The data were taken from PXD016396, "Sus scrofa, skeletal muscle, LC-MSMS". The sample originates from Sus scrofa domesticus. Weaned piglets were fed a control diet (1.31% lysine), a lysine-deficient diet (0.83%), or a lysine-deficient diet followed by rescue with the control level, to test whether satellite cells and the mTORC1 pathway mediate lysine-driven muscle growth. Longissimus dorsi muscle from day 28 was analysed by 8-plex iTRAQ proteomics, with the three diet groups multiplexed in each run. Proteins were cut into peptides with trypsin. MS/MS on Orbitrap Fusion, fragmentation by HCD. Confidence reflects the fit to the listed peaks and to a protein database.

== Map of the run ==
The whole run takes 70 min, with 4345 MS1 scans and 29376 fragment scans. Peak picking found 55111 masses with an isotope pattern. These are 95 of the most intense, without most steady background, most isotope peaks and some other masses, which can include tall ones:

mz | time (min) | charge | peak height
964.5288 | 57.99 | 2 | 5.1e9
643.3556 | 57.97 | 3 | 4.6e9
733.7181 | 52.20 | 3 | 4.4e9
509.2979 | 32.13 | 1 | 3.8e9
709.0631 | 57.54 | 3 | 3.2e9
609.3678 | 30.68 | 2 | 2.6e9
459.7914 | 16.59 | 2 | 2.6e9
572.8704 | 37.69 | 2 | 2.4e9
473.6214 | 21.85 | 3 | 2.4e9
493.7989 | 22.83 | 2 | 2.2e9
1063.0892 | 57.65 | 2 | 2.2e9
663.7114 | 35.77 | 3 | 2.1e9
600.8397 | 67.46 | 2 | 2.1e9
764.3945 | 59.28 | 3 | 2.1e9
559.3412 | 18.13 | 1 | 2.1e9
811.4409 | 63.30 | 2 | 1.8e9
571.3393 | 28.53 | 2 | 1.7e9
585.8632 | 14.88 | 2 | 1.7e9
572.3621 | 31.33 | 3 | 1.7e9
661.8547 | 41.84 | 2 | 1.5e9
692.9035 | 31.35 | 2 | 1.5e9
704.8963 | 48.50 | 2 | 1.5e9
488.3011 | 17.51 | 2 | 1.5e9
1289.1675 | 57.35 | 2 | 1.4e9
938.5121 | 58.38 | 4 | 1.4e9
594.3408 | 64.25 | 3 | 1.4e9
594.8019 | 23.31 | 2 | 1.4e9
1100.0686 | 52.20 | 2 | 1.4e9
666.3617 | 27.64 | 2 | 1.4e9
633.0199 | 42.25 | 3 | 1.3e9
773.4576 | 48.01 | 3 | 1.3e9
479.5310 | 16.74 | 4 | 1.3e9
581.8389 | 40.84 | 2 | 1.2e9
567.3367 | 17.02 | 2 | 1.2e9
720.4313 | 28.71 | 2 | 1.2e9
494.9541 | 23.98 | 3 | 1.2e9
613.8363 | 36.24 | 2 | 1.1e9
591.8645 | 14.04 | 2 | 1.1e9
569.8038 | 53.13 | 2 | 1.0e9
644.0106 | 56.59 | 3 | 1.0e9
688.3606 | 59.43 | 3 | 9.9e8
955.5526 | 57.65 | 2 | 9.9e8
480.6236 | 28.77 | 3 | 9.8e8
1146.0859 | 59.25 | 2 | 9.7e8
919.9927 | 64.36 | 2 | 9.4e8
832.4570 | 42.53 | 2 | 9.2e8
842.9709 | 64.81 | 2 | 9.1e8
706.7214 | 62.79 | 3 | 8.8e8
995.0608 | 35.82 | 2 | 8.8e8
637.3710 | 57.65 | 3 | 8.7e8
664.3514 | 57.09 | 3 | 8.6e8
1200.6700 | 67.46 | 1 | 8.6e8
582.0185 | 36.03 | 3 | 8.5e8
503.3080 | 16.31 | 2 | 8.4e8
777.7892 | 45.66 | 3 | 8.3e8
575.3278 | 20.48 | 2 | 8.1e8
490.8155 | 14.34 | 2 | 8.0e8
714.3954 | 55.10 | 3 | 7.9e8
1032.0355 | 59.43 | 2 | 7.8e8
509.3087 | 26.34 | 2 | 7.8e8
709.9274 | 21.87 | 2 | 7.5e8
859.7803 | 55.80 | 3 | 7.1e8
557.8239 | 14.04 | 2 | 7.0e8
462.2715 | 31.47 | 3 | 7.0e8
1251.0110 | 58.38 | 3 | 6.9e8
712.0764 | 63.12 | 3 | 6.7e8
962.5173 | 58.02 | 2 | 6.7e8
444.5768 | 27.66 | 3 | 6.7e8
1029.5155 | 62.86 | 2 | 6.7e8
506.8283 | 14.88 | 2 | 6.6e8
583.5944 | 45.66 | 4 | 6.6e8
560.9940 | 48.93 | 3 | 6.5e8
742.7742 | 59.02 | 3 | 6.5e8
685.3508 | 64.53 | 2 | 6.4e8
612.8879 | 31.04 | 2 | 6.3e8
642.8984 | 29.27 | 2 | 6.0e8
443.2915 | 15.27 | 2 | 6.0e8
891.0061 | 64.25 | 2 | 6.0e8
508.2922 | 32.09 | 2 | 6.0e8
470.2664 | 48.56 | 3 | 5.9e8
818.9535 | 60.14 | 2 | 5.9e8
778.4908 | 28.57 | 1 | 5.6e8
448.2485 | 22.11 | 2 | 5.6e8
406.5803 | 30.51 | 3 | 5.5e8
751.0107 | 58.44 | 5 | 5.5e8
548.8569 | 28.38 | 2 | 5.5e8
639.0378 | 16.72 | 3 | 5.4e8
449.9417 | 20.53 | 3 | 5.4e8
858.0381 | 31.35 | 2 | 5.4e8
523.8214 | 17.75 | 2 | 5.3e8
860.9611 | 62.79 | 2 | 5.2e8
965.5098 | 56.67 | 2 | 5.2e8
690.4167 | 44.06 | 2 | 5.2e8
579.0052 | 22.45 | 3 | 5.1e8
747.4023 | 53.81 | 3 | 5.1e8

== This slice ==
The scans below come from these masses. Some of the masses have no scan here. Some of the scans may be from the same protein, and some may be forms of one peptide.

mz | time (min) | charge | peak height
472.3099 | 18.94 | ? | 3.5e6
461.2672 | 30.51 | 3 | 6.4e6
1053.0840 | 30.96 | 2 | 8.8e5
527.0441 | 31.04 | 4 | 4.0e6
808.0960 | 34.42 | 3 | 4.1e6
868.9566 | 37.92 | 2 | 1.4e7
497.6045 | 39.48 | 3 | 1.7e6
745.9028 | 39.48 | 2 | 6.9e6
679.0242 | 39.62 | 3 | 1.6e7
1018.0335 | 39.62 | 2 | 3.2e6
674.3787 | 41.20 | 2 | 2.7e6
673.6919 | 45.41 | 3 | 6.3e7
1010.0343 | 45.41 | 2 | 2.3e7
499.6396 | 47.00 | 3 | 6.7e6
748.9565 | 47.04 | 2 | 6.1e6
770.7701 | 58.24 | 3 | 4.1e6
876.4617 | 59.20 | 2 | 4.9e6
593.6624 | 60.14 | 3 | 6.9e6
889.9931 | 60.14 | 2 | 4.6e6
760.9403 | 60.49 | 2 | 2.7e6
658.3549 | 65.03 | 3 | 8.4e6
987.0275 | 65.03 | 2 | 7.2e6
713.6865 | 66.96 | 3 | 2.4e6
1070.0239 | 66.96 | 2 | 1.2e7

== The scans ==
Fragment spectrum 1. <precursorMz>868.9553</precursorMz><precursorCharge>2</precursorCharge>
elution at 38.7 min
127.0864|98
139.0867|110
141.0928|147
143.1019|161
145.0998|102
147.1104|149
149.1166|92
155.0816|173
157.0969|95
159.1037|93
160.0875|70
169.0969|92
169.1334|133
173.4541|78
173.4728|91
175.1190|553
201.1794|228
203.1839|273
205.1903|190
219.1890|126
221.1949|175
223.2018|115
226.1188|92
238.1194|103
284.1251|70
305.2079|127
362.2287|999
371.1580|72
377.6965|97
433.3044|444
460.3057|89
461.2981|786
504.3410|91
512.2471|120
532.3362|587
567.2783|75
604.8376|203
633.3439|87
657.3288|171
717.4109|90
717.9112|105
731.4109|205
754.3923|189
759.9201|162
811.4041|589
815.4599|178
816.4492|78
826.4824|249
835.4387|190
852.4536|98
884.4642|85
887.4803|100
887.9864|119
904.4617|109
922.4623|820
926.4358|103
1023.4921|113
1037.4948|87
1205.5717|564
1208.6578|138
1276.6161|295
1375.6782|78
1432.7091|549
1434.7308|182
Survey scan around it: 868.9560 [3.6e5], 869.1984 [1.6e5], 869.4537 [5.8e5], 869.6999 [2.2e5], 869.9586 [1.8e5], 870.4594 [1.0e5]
Annotation: 175.1190 -> y1 +R, 835.4387 -> y7, 922.4623 -> y8 +S, 1037.4948 -> y9 +D, 1205.5717 -> y11 +PA, 1276.6161 -> y12 +A, 1375.6782 -> y13 +V, 362.2287 -> b1 +[iTRAQ8plex]-G, 461.2981 -> b2 +V, 532.3362 -> b3 +A, 815.4599 -> b6 +PAD, 904.4617 -> y8-H2O, 884.4642 -> b7-H2O, 433.3044 -> a2, 504.3410 -> a3, 169.0969 -> internal-AP, 284.1251 -> internal-PAD, 371.1580 -> internal-PADS, 567.2783 -> internal-PADSPV
Top hit: [iTRAQ8plex]-GVAPADSPVVYSDR (very strong)
Protein: LIM and cysteine-rich domains protein 1 (LMCD1, Q5PXT2)

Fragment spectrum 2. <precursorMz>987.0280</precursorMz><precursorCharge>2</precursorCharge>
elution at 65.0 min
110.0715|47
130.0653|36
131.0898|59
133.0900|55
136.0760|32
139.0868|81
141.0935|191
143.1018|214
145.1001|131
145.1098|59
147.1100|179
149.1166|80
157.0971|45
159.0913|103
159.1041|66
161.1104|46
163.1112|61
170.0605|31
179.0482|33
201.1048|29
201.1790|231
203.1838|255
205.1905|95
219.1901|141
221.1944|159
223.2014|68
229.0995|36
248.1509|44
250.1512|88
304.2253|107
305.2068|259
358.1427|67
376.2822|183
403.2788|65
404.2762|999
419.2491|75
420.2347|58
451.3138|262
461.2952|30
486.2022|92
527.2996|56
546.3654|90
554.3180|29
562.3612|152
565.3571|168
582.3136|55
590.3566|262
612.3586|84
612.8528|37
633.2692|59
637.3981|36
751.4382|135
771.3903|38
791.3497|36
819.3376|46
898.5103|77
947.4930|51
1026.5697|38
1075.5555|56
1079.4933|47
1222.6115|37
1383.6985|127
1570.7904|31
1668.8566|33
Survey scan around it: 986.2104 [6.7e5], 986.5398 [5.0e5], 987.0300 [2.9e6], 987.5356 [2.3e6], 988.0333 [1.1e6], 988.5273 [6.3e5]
Annotation: 451.3138 -> y1 +K[iTRAQ8plex], 565.3571 -> y2 +N, 751.4382 -> y3 +W, 898.5103 -> y4 +F, 1026.5697 -> y5 +Q, 1383.6985 -> y8 +PME, 404.2762 -> b1 +[iTRAQ8plex]-V, 590.3566 -> b2 +W, 947.4930 -> b5 +PME, 1075.5555 -> b6 +Q, 1222.6115 -> b7 +F, 376.2822 -> a1, 562.3612 -> a2, 358.1427 -> internal-PME, 486.2022 -> internal-PMEQ, 633.2692 -> internal-PMEQF, 159.0913 -> W immonium
Top hit: [iTRAQ8plex]-VWPMEQFWNK[iTRAQ8plex] (very strong)
Protein: NADH dehydrogenase [ubiquinone] 1 beta subcomplex subunit 6 (Q2EN80)

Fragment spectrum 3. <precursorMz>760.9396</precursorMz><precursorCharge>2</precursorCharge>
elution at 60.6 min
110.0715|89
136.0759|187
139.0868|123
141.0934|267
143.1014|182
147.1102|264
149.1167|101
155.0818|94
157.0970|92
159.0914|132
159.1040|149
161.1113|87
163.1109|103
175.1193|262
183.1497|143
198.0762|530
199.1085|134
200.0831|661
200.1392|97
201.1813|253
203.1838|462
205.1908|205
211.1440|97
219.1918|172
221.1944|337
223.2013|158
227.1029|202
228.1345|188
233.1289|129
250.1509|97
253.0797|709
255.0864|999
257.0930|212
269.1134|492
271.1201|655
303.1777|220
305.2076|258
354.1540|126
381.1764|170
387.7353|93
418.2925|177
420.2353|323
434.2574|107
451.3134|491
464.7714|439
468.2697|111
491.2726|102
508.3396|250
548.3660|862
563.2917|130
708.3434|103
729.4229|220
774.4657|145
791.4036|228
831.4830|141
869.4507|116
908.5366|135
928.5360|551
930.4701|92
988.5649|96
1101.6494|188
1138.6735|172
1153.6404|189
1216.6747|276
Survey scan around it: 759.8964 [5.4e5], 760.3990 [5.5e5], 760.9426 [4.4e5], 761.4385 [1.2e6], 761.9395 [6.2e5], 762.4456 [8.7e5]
Annotation: 175.1193 -> y1 +R, 988.5649 -> y8, 1101.6494 -> y9 +L, 420.2353 -> b1 +[iTRAQ8plex]-D
Top hit: [iTRAQ8plex]-DLSLLQIQMR (weak)
Protein: N-alpha-acetyltransferase 16, NatA auxiliary subunit (NAA16, A0A8D1L065), if the peptide is right

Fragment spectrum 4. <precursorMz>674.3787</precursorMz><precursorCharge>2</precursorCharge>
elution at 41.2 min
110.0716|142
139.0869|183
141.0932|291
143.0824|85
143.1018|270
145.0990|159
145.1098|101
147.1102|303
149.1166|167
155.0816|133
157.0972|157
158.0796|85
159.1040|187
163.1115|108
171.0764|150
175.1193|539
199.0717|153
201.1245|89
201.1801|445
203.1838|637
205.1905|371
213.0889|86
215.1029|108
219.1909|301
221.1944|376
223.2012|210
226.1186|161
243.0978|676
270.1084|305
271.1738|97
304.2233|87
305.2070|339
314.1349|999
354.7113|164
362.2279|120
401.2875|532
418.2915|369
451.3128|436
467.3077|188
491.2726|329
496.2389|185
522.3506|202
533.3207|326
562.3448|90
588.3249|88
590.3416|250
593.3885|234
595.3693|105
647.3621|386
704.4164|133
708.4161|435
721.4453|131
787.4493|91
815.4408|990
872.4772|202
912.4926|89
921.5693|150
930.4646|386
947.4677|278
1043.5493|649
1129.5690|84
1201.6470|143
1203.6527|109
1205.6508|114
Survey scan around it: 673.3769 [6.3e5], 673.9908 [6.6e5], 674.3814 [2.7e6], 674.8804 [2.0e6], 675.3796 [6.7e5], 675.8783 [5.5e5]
Annotation: 175.1193 -> y1 +R, 401.2875 -> y3 +LI, 815.4408 -> y7, 930.4646 -> y8 +D, 418.2915 -> b1 +[iTRAQ8plex]-L, 533.3207 -> b2 +D, 590.3416 -> b3 +G, 947.4677 -> b6 +NQD, 271.1738 -> y2-NH3, 1043.5493 -> b7-NH3, 562.3448 -> a3
Top hit: [iTRAQ8plex]-LDGNQDLIR (very strong)
Protein: Isocitrate dehydrogenase [NADP], mitochondrial (IDH2, P33198)

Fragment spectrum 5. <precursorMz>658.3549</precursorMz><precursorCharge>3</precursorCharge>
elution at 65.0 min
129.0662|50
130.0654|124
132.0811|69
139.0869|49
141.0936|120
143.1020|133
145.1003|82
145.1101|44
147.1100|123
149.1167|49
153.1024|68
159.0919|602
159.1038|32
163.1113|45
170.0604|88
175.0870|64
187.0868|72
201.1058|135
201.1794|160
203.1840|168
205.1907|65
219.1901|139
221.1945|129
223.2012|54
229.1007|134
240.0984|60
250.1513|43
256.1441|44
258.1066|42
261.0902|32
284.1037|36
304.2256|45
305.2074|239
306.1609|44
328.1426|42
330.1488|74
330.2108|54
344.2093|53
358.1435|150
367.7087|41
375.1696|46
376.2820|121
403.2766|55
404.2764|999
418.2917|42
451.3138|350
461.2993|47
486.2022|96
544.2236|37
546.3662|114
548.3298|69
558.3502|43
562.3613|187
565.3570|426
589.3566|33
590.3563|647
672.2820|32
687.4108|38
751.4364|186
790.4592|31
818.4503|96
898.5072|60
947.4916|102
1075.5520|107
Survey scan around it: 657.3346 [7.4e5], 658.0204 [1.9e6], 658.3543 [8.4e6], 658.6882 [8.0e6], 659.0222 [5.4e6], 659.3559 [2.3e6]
The same neutral mass as scan 2, in a different charge state and at about the same time. Shared peaks include that scan's b1, b2, b5, b6, y1, y2, y3 and y4.
Annotation: 451.3138 -> y1 +K[iTRAQ8plex], 565.3570 -> y2 +N, 751.4364 -> y3 +W, 898.5072 -> y4 +F, 404.2764 -> b1 +[iTRAQ8plex]-V, 590.3563 -> b2 +W, 687.4108 -> b3 +P, 818.4503 -> b4 +M, 947.4916 -> b5 +E, 1075.5520 -> b6 +Q, 548.3298 -> y2-NH3, 367.7087 -> y3-NH3(2+), 376.2820 -> a1, 562.3613 -> a2, 790.4592 -> a4, 201.1058 -> internal-PM-CO, 229.1007 -> internal-PM, 240.0984 -> internal-EQ-H2O, 258.1066 -> internal-EQ, 261.0902 -> internal-ME, 358.1435 -> internal-PME, 486.2022 -> internal-PMEQ, 544.2236 -> internal-WPME, 159.0919 -> W immonium
Top hit: [iTRAQ8plex]-VWPMEQFWNK[iTRAQ8plex] (very strong)
Protein: NADH dehydrogenase [ubiquinone] 1 beta subcomplex subunit 6 (Q2EN80)

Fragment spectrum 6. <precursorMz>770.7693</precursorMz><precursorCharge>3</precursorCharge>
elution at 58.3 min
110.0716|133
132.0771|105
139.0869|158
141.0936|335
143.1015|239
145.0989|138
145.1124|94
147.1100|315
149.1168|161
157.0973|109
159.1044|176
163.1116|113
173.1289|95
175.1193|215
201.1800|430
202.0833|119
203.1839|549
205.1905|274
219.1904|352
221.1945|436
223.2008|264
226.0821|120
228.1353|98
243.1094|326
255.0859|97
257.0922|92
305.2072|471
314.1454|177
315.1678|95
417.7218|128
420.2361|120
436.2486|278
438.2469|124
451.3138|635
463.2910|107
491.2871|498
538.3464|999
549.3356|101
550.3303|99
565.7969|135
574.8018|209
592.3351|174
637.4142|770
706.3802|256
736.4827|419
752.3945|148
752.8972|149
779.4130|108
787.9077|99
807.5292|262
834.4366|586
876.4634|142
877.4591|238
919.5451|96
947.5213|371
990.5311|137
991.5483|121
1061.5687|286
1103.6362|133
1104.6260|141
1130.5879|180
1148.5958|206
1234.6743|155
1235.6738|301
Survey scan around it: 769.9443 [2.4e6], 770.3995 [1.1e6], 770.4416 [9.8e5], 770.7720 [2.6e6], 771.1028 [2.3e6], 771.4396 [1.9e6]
Annotation: 451.3138 -> y1 +K[iTRAQ8plex], 538.3464 -> y2 +S, 637.4142 -> y3 +V, 736.4827 -> y4 +V, 807.5292 -> y5 +A, 491.2871 -> b1 +[iTRAQ8plex]-W, 592.3351 -> b2 +T, 706.3802 -> b3 +N, 834.4366 -> b4 +Q, 947.5213 -> b5 +L, 1061.5687 -> b6 +N, 1148.5958 -> b7 +S, 1130.5879 -> b7-H2O, 463.2910 -> a1, 314.1454 -> internal-NQA
Top hit: [iTRAQ8plex]-WTNQLNSLNQAVVSK[iTRAQ8plex] (very strong)
Protein: COP9 signalosome complex subunit 2 (COPS2, A0A8D1PJA4)

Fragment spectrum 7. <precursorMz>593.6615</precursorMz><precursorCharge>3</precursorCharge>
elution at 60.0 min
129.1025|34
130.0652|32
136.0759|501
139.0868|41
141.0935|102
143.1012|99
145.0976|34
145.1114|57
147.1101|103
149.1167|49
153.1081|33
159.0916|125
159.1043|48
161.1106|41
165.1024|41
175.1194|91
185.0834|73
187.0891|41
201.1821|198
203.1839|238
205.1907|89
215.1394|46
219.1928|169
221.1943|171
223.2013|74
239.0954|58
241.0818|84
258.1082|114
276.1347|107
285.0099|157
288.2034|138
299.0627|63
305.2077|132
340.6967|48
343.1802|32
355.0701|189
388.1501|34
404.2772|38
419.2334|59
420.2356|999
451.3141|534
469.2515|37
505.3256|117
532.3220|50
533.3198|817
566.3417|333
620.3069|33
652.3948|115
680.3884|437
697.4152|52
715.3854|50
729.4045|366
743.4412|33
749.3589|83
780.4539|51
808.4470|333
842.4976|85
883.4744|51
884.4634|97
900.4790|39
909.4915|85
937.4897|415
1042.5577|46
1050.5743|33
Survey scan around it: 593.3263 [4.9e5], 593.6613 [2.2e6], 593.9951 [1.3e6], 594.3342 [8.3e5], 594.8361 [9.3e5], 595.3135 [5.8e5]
Annotation: 451.3141 -> y1 +K[iTRAQ8plex], 566.3417 -> y2 +D, 729.4045 -> y3 +Y, 842.4976 -> y4 +I, 420.2356 -> b1 +[iTRAQ8plex]-D, 533.3198 -> b2 +I, 680.3884 -> b3 +F, 808.4470 -> b4 +Q, 937.4897 -> b5 +E, 1050.5743 -> b6 +I, 505.3256 -> a2, 652.3948 -> a3, 780.4539 -> a4, 909.4915 -> a5, 258.1082 -> internal-QE, 276.1347 -> internal-FQ, 136.0759 -> Y immonium
Top hit: [iTRAQ8plex]-DIFQEIYDK[iTRAQ8plex] (very strong)
Protein: a variant or close relative of Isocitrate dehydrogenase [NADP], mitochondrial (IDH2, P33198)

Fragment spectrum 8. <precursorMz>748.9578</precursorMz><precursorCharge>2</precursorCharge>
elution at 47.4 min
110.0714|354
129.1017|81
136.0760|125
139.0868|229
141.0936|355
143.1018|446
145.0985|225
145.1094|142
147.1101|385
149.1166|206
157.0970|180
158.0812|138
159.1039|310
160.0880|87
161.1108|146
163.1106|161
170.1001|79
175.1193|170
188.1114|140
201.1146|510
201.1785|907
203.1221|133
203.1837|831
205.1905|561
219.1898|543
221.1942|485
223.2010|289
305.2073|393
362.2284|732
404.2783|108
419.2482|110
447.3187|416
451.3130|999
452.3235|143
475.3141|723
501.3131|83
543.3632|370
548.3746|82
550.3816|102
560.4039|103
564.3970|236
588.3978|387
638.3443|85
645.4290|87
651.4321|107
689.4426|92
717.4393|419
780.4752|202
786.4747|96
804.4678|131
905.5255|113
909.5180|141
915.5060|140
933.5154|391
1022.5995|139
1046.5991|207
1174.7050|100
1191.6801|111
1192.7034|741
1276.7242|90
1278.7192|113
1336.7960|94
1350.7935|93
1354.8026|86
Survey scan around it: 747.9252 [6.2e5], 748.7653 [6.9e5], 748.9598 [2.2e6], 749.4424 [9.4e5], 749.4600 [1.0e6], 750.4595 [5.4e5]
Annotation: 451.3130 -> y1 +K[iTRAQ8plex], 564.3970 -> y2 +L, 780.4752 -> y4 +SE, 909.5180 -> y5 +E, 1022.5995 -> y6 +L, 362.2284 -> b1 +[iTRAQ8plex]-G, 475.3141 -> b2 +L, 588.3978 -> b3 +L, 717.4393 -> b4 +E, 804.4678 -> b5 +S, 933.5154 -> b6 +E, 1046.5991 -> b7 +L, 786.4747 -> b5-H2O, 915.5060 -> b6-H2O, 447.3187 -> a2, 560.4039 -> a3, 689.4426 -> a4
Top hit: [iTRAQ8plex]-GLLESELK[iTRAQ8plex] (strong)
Protein: LIM and cysteine-rich domains protein 1 (LMCD1, Q5PXT2)

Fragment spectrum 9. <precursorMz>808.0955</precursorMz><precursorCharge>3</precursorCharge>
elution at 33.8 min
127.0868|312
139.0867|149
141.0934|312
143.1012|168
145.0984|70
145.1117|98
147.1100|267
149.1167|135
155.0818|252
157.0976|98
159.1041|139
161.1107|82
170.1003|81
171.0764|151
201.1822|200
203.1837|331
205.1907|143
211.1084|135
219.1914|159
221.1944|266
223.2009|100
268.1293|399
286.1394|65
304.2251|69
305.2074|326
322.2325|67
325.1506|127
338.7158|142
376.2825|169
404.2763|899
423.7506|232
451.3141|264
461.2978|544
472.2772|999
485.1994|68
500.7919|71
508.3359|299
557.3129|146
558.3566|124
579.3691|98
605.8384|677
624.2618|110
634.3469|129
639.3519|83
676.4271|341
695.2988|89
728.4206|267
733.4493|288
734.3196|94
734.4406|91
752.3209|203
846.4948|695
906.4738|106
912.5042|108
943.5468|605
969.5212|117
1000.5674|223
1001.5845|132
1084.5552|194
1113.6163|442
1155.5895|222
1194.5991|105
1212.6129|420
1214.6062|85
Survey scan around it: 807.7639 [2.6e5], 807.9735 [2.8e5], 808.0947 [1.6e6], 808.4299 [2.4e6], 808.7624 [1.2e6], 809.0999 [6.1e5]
Annotation: no ion series assigned
Top hit: unknown

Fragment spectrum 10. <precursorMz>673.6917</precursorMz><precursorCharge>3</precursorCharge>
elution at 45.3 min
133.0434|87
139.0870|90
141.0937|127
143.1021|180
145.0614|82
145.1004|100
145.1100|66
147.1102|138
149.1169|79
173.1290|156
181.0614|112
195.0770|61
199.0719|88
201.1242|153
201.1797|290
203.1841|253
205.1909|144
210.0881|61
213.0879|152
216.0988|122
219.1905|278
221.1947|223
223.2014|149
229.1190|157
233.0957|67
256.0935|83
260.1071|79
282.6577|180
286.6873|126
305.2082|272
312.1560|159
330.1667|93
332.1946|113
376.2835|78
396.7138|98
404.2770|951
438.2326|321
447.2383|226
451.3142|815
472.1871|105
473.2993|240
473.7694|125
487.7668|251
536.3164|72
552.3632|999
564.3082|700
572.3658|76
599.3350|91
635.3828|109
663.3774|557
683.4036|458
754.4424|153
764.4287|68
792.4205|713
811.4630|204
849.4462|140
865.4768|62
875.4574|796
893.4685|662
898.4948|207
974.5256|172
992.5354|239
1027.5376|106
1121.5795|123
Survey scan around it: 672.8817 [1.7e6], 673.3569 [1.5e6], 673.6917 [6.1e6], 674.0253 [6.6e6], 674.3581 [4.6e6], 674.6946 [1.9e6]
Annotation: 451.3142 -> y1 +K[iTRAQ8plex], 552.3632 -> y2 +T, 683.4036 -> y3 +M, 754.4424 -> y4 +A, 811.4630 -> y5 +G, 898.4948 -> y6 +S, 1027.5376 -> y7 +E, 404.2770 -> b1 +[iTRAQ8plex]-V, 564.3082 -> b2 +C[Carbamidomethyl], 663.3774 -> b3 +V, 792.4205 -> b4 +E, 893.4685 -> b5 +T, 992.5354 -> b6 +V, 1121.5795 -> b7 +E, 875.4574 -> b5-H2O, 974.5256 -> b6-H2O, 376.2835 -> a1, 536.3164 -> a2, 635.3828 -> a3, 764.4287 -> a4, 865.4768 -> a5, 145.0614 -> internal-SG, 173.1290 -> internal-TV-CO, 201.1242 -> internal-TV, 216.0988 -> internal-SGA, 229.1190 -> internal-VE, 233.0957 -> internal-MT, 260.1071 -> internal-C[Carbamidomethyl]V, 312.1560 -> internal-VET-H2O, 330.1667 -> internal-VET, 133.0434 -> C(cam) immonium
Top hit: [iTRAQ8plex]-VC[Carbamidomethyl]VETVESGAMTK[iTRAQ8plex] (very strong)
Protein: Isocitrate dehydrogenase [NADP], mitochondrial (IDH2, P33198)

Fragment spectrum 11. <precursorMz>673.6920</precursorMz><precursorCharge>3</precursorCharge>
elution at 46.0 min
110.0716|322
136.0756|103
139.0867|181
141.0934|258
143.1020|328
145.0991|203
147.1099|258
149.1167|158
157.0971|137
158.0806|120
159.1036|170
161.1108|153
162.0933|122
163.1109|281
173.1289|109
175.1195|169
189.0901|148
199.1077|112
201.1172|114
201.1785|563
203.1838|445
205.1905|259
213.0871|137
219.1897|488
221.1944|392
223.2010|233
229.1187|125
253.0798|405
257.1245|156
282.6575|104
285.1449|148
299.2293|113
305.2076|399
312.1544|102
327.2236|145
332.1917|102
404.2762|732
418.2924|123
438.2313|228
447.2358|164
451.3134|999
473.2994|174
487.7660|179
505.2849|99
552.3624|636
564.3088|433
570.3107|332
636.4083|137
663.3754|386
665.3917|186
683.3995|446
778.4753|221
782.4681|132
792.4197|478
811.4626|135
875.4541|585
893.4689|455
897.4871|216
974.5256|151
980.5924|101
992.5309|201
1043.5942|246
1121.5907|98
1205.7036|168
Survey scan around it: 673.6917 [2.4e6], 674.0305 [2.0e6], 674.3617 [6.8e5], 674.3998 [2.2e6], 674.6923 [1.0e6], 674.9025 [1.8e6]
The same precursor as scan 10. Recurring here: scan 10's b4, b5, b6, b7, y1, y2, y3 and y5.
Annotation: 451.3134 -> y1 +K[iTRAQ8plex], 552.3624 -> y2 +T, 683.3995 -> y3 +M, 811.4626 -> y5 +GA, 404.2762 -> b1 +[iTRAQ8plex]-V, 564.3088 -> b2 +C[Carbamidomethyl], 663.3754 -> b3 +V, 792.4197 -> b4 +E, 893.4689 -> b5 +T, 992.5309 -> b6 +V, 1121.5907 -> b7 +E, 665.3917 -> y3-H2O, 875.4541 -> b5-H2O, 974.5256 -> b6-H2O
Top hit: [iTRAQ8plex]-VC[Carbamidomethyl]VETVESGAMTK[iTRAQ8plex] (very strong)
Protein: Isocitrate dehydrogenase [NADP], mitochondrial (IDH2, P33198)

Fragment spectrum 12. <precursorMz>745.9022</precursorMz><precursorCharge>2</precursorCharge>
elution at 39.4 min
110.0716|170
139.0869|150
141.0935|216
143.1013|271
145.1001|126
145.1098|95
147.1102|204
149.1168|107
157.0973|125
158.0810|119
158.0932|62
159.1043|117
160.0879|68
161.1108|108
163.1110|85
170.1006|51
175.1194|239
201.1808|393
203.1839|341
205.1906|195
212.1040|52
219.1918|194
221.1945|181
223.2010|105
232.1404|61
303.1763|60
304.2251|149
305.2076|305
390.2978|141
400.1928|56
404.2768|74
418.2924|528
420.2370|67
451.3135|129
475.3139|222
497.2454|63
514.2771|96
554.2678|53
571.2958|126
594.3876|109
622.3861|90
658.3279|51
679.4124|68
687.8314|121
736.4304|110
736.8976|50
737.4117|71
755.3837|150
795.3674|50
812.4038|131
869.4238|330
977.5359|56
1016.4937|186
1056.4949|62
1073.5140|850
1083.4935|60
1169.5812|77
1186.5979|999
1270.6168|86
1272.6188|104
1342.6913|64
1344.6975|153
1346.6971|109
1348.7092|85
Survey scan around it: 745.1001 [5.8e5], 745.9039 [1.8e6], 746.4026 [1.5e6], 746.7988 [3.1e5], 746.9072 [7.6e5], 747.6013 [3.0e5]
Annotation: 175.1194 -> y1 +R, 232.1404 -> y2 +G, 303.1763 -> y3 +A, 514.2771 -> y5 +PN, 571.2958 -> y6 +G, 658.3279 -> y7 +S, 755.3837 -> y8 +P, 812.4038 -> y9 +G, 869.4238 -> y10 +G, 1016.4937 -> y11 +F, 1073.5140 -> y12 +G, 418.2924 -> b1 +[iTRAQ8plex]-L, 475.3139 -> b2 +G, 622.3861 -> b3 +F, 679.4124 -> b4 +G, 736.4304 -> b5 +G, 977.5359 -> b8 +PSG, 158.0932 -> y1-NH3, 400.1928 -> y4-NH3, 497.2454 -> y5-NH3, 554.2678 -> y6-NH3, 795.3674 -> y9-NH3, 1056.4949 -> y12-NH3, 390.2978 -> a1, 594.3876 -> a3, 736.8976 -> precursor-H2O(2+), 212.1040 -> internal-GGP
Top hit: [iTRAQ8plex]-LGFGGPSGPNAGR (very strong)
Protein: Glycerol-3-phosphate phosphatase (A0A4X1VW71)

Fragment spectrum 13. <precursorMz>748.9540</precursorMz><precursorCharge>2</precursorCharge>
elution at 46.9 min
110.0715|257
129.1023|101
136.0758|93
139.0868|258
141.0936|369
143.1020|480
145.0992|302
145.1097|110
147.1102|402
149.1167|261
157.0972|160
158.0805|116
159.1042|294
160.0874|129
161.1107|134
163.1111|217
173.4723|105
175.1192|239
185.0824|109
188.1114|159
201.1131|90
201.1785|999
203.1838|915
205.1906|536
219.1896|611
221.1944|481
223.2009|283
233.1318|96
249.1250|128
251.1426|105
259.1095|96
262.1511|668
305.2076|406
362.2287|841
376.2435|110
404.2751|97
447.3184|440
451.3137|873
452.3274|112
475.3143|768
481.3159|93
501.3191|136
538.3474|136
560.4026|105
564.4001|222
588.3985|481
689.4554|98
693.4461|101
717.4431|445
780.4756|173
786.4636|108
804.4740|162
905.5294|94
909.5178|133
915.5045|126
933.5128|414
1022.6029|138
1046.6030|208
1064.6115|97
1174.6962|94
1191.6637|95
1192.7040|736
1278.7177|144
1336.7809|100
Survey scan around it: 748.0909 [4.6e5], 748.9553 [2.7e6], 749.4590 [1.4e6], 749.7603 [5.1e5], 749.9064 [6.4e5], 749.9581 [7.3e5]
Same precursor as scan 8 and at about the same time. The peaks in common include scan 8's b5, b6, b7, y1, y2, y4, y5 and y6.
Annotation: 451.3137 -> y1 +K[iTRAQ8plex], 564.4001 -> y2 +L, 693.4461 -> y3 +E, 780.4756 -> y4 +S, 909.5178 -> y5 +E, 1022.6029 -> y6 +L, 362.2287 -> b1 +[iTRAQ8plex]-G, 475.3143 -> b2 +L, 588.3985 -> b3 +L, 717.4431 -> b4 +E, 804.4740 -> b5 +S, 933.5128 -> b6 +E, 1046.6030 -> b7 +L, 786.4636 -> b5-H2O, 915.5045 -> b6-H2O, 447.3184 -> a2, 560.4026 -> a3
Top hit: [iTRAQ8plex]-GLLESELK[iTRAQ8plex] (very strong)
Protein: LIM and cysteine-rich domains protein 1 (LMCD1, Q5PXT2)

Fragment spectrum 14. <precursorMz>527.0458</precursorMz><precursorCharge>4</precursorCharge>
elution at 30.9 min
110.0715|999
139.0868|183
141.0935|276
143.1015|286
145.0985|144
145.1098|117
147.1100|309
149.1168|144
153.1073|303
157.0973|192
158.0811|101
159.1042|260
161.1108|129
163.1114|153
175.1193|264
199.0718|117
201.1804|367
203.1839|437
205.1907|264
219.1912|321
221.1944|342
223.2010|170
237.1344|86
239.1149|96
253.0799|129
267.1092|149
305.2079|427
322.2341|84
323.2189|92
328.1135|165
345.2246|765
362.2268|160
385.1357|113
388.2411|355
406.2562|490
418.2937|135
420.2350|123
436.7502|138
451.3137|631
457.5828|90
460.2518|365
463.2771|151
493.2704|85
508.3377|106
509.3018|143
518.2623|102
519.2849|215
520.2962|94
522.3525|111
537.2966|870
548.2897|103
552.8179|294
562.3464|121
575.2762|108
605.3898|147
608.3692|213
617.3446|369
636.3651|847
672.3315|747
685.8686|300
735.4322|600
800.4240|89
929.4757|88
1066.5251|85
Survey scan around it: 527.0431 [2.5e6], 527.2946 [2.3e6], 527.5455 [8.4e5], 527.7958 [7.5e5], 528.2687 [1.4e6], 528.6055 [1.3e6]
Annotation: 175.1193 -> y1 +R, 345.2246 -> y3 +LG, 460.2518 -> y4 +D, 575.2762 -> y5 +D, 672.3315 -> y6 +P, 552.8179 -> y7(2+) +K[iTRAQ8plex], 617.3446 -> y8(2+) +E, 685.8686 -> y9(2+) +H, 457.5828 -> y9(3+), 406.2562 -> b1 +[iTRAQ8plex]-T, 537.2966 -> b2 +M, 636.3651 -> b3 +V, 735.4322 -> b4 +V, 436.7502 -> b5(2+) +H, 519.2849 -> b2-H2O, 509.3018 -> a2, 608.3692 -> a3, 237.1344 -> internal-VH, 239.1149 -> internal-HE-CO, 267.1092 -> internal-HE, 328.1135 -> internal-PDD, 562.3464 -> internal-EK[iTRAQ8plex], 110.0715 -> H immonium
Top hit: [iTRAQ8plex]-TMVVHEK[iTRAQ8plex]PDDLGR (very strong)
Protein: Superoxide dismutase [Cu-Zn] (SOD1, P04178)

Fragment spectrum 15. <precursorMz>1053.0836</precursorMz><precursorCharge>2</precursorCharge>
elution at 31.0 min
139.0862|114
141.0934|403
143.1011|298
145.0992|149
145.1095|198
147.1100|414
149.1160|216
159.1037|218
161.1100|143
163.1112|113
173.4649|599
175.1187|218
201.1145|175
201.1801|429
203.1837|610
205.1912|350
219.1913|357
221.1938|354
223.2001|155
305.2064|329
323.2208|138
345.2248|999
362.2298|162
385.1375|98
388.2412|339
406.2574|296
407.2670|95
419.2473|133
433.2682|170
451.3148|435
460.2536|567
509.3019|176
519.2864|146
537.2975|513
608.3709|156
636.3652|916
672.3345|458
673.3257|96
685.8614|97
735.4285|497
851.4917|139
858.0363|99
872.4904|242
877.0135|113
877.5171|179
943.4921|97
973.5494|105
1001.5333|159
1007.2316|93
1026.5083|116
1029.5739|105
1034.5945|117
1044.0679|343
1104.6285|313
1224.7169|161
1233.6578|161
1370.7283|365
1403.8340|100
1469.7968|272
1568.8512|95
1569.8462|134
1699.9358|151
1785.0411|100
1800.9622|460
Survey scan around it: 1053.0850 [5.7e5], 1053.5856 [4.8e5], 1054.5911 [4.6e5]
Same neutral mass as scan 14, in a different charge state and at about the same time. Recurring here: that scan's b2, b3, b4, y1, y3, y4, y6 and y9(2+).
Annotation: 175.1187 -> y1 +R, 345.2248 -> y3 +LG, 460.2536 -> y4 +D, 672.3345 -> y6 +PD, 1104.6285 -> y7 +K[iTRAQ8plex], 1233.6578 -> y8 +E, 1370.7283 -> y9 +H, 685.8614 -> y9(2+), 1469.7968 -> y10 +V, 1568.8512 -> y11 +V, 1699.9358 -> y12 +M, 406.2574 -> b1 +[iTRAQ8plex]-T, 537.2975 -> b2 +M, 636.3652 -> b3 +V, 735.4285 -> b4 +V, 872.4904 -> b5 +H, 1001.5333 -> b6 +E, 519.2864 -> b2-H2O, 509.3019 -> a2, 608.3709 -> a3, 1044.0679 -> precursor-H2O(2+), 1569.8462 -> y11+i
Top hit: [iTRAQ8plex]-TMVVHEK[iTRAQ8plex]PDDLGR (very strong)
Protein: Superoxide dismutase [Cu-Zn] (SOD1, P04178)

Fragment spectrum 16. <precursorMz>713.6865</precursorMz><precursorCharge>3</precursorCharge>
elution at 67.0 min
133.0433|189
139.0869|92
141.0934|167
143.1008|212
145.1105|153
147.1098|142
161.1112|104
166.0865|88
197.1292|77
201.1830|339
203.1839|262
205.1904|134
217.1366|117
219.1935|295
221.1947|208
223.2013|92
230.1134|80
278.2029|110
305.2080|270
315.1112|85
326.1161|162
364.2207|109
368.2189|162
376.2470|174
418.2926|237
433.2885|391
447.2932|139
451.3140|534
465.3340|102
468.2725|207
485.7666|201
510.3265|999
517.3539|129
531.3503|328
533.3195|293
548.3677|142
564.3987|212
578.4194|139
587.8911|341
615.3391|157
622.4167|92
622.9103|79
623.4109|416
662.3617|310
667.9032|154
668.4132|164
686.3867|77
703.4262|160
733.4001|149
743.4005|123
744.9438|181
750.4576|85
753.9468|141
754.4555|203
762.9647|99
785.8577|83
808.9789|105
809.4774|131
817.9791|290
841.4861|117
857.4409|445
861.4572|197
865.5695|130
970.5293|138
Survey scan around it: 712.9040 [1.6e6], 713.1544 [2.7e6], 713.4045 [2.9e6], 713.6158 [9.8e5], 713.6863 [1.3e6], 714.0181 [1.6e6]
Annotation: 166.0865 -> y1 +F, 326.1161 -> y2 +C[Carbamidomethyl], 468.2725 -> b1 +[iTRAQ8plex]-Y, 615.3391 -> b2 +F, 686.3867 -> b3 +A, 743.4005 -> b4 +G, 857.4409 -> b5 +N, 970.5293 -> b6 +L, 133.0433 -> C(cam) immonium
Top hit: [iTRAQ8plex]-YFAGNLASGGAAGATSLC[Carbamidomethyl]F (strong)
Protein: ADP/ATP translocase 3 (SLC25A6, Q6QRN9)

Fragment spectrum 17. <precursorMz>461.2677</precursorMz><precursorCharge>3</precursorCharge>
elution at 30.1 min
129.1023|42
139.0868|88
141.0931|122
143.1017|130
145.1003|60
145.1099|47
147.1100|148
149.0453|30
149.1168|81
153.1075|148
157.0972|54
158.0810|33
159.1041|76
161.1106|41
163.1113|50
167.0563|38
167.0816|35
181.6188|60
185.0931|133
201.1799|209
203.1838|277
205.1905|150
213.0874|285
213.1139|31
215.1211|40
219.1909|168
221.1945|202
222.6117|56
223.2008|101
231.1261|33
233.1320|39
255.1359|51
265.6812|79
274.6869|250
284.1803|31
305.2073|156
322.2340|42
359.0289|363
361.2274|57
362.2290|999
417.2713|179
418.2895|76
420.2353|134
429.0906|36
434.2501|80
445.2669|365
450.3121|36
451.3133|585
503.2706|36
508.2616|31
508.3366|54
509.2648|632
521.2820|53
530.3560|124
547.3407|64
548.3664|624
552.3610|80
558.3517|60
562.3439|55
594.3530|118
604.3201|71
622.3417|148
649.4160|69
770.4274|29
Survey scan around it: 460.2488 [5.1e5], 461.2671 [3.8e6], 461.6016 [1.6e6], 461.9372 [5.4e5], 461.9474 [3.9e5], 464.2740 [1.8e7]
Annotation: 451.3133 -> y1 +K[iTRAQ8plex], 548.3664 -> y2 +P, 274.6869 -> y2(2+), 362.2290 -> b1 +[iTRAQ8plex]-G, 509.2648 -> b2 +M[Oxidation], 622.3417 -> b3 +L, 530.3560 -> y2-H2O, 445.2669 -> b2-CH4SO, 558.3517 -> b3-CH4SO, 770.4274 -> b5-CH4SO, 594.3530 -> a3, 305.2073 -> intact tag
Top hit: [iTRAQ8plex]-GM[Oxidation]LPDPK[iTRAQ8plex] (very strong)
Protein: a variant or close relative of ADP/ATP translocase 3 (SLC25A6, Q6QRN9)

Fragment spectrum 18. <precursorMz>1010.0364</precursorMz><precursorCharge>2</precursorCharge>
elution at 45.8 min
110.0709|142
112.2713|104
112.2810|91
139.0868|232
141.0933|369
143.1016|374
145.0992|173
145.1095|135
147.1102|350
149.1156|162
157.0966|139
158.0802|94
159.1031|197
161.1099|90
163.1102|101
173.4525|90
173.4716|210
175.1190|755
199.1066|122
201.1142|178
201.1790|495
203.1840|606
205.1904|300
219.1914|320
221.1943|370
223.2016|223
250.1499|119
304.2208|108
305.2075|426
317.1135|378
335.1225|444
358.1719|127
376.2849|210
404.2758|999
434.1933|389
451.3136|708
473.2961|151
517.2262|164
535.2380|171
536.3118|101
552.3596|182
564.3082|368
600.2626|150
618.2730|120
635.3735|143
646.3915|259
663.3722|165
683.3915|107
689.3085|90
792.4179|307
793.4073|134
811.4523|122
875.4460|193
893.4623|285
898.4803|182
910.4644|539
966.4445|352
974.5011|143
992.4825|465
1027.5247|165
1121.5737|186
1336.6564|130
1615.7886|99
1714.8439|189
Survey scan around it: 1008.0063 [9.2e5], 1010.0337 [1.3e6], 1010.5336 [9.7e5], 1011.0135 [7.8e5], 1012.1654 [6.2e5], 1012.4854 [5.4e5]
The same neutral mass as scan 11, at another charge and at about the same time. Shared peaks include scan 11's b3, b4, b5, b7, y1, y2, y3 and y5.
Annotation: 451.3136 -> y1 +K[iTRAQ8plex], 552.3596 -> y2 +T, 683.3915 -> y3 +M, 811.4523 -> y5 +GA, 898.4803 -> y6 +S, 1027.5247 -> y7 +E, 1615.7886 -> y12, 404.2758 -> b1 +[iTRAQ8plex]-V, 564.3082 -> b2 +C[Carbamidomethyl], 663.3722 -> b3 +V, 792.4179 -> b4 +E, 893.4623 -> b5 +T, 1121.5737 -> b7 +VE, 1336.6564 -> b10 +SGA, 875.4460 -> b5-H2O, 974.5011 -> b6-H2O, 376.2849 -> a1, 536.3118 -> a2, 635.3735 -> a3, 305.2075 -> intact tag
Top hit: [iTRAQ8plex]-VC[Carbamidomethyl]VETVESGAMTK[iTRAQ8plex] (very strong)
Protein: Isocitrate dehydrogenase [NADP], mitochondrial (IDH2, P33198)

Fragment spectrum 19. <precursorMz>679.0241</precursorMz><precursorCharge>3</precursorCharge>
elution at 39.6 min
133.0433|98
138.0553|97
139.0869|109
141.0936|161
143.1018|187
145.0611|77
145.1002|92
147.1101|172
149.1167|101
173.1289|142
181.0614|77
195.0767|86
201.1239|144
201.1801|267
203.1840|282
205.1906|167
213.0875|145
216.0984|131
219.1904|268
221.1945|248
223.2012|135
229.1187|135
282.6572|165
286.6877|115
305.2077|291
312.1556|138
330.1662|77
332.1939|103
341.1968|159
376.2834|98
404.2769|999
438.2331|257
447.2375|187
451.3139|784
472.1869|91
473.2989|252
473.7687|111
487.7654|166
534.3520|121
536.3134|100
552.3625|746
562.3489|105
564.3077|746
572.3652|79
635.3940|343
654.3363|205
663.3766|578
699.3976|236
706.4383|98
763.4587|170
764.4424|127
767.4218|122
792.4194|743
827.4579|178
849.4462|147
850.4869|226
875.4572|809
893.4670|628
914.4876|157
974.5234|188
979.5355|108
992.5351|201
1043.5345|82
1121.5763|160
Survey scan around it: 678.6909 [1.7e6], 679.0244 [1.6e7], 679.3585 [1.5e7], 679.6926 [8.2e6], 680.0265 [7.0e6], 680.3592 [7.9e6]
Compared with scan 18, the neutral mass is about 15.99 Da heavier. Recurring here: that scan's b1, b2, b3, b4, b5, b7, y1 and y2. Moved by the same mass: that scan's y3 to 699.3976, y5 to 827.4579, y6 to 914.4876, y7 to 1043.5345.
Annotation: 451.3139 -> y1 +K[iTRAQ8plex], 552.3625 -> y2 +T, 699.3976 -> y3 +M[Oxidation], 827.4579 -> y5 +GA, 914.4876 -> y6 +S, 1043.5345 -> y7 +E, 404.2769 -> b1 +[iTRAQ8plex]-V, 564.3077 -> b2 +C[Carbamidomethyl], 663.3766 -> b3 +V, 792.4194 -> b4 +E, 893.4670 -> b5 +T, 992.5351 -> b6 +V, 1121.5763 -> b7 +E, 534.3520 -> y2-H2O, 341.1968 -> y3-H2O(2+), 706.4383 -> y4-CH4SO, 763.4587 -> y5-CH4SO, 850.4869 -> y6-CH4SO, 979.5355 -> y7-CH4SO, 875.4572 -> b5-H2O, 974.5234 -> b6-H2O, 376.2834 -> a1, 536.3134 -> a2, 145.0611 -> internal-SG, 173.1289 -> internal-TV-CO, 201.1239 -> internal-TV, 216.0984 -> internal-SGA, 229.1187 -> internal-VE, 312.1556 -> internal-VET-H2O, 330.1662 -> internal-VET, 133.0433 -> C(cam) immonium
Top hit: [iTRAQ8plex]-VC[Carbamidomethyl]VETVESGAM[Oxidation]TK[iTRAQ8plex] (very strong)
Protein: Isocitrate dehydrogenase [NADP], mitochondrial (IDH2, P33198)

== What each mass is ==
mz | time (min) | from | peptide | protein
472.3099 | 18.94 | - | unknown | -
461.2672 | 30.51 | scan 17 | [iTRAQ8plex]-GM[Oxidation]LPDPK[iTRAQ8plex] | a variant or close relative of SLC25A6
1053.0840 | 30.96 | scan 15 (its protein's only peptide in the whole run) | [iTRAQ8plex]-TMVVHEK[iTRAQ8plex]PDDLGR | SOD1 (rests on one peptide)
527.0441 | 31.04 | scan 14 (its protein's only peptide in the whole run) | [iTRAQ8plex]-TMVVHEK[iTRAQ8plex]PDDLGR | SOD1 (rests on one peptide)
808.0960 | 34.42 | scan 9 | unknown | -
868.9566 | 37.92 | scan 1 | [iTRAQ8plex]-GVAPADSPVVYSDR | LMCD1
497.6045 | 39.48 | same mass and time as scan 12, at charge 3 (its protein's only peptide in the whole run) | [iTRAQ8plex]-LGFGGPSGPNAGR | Glycerol-3-phosphate phosphatase (A0A4X1VW71) (rests on one peptide)
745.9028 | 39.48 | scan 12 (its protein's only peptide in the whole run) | [iTRAQ8plex]-LGFGGPSGPNAGR | Glycerol-3-phosphate phosphatase (A0A4X1VW71) (rests on one peptide)
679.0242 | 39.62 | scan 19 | [iTRAQ8plex]-VC[Carbamidomethyl]VETVESGAM[Oxidation]TK[iTRAQ8plex] | IDH2
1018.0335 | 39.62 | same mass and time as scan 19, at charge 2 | [iTRAQ8plex]-VC[Carbamidomethyl]VETVESGAM[Oxidation]TK[iTRAQ8plex] | IDH2
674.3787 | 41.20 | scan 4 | [iTRAQ8plex]-LDGNQDLIR | IDH2
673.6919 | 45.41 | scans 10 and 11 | [iTRAQ8plex]-VC[Carbamidomethyl]VETVESGAMTK[iTRAQ8plex] | IDH2
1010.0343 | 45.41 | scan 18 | [iTRAQ8plex]-VC[Carbamidomethyl]VETVESGAMTK[iTRAQ8plex] | IDH2
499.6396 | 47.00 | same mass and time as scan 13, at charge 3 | [iTRAQ8plex]-GLLESELK[iTRAQ8plex] | LMCD1
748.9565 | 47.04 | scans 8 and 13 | [iTRAQ8plex]-GLLESELK[iTRAQ8plex] | LMCD1
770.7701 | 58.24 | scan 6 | [iTRAQ8plex]-WTNQLNSLNQAVVSK[iTRAQ8plex] | COPS2
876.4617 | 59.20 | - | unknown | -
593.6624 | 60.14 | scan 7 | [iTRAQ8plex]-DIFQEIYDK[iTRAQ8plex] | a variant or close relative of IDH2
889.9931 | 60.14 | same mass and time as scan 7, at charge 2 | [iTRAQ8plex]-DIFQEIYDK[iTRAQ8plex] | a variant or close relative of IDH2
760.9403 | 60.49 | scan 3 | [iTRAQ8plex]-DLSLLQIQMR (uncertain) | NAA16, if the peptide is right
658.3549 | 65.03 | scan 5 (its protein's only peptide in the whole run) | [iTRAQ8plex]-VWPMEQFWNK[iTRAQ8plex] | NADH dehydrogenase [ubiquinone] 1 beta subcomplex subunit 6 (Q2EN80) (rests on one peptide)
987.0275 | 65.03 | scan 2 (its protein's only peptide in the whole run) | [iTRAQ8plex]-VWPMEQFWNK[iTRAQ8plex] | NADH dehydrogenase [ubiquinone] 1 beta subcomplex subunit 6 (Q2EN80) (rests on one peptide)
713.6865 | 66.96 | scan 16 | [iTRAQ8plex]-YFAGNLASGGAAGATSLC[Carbamidomethyl]F | SLC25A6
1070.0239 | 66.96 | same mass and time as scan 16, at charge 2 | [iTRAQ8plex]-YFAGNLASGGAAGATSLC[Carbamidomethyl]F | SLC25A6

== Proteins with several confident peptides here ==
- Scans 1, 8 and 13: 2 peptides of LIM and cysteine-rich domains protein 1 (LMCD1, Q5PXT2). These scans cover residues 173-180 and 246-259 of its 363 residues.
- Scans 4, 7, 10, 11, 18 and 19: 3 peptides of Isocitrate dehydrogenase [NADP], mitochondrial (IDH2, P33198) or of its close relatives.
- Scans 16 and 17: 2 peptides of ADP/ATP translocase 3 (SLC25A6, Q6QRN9) or of its close relatives.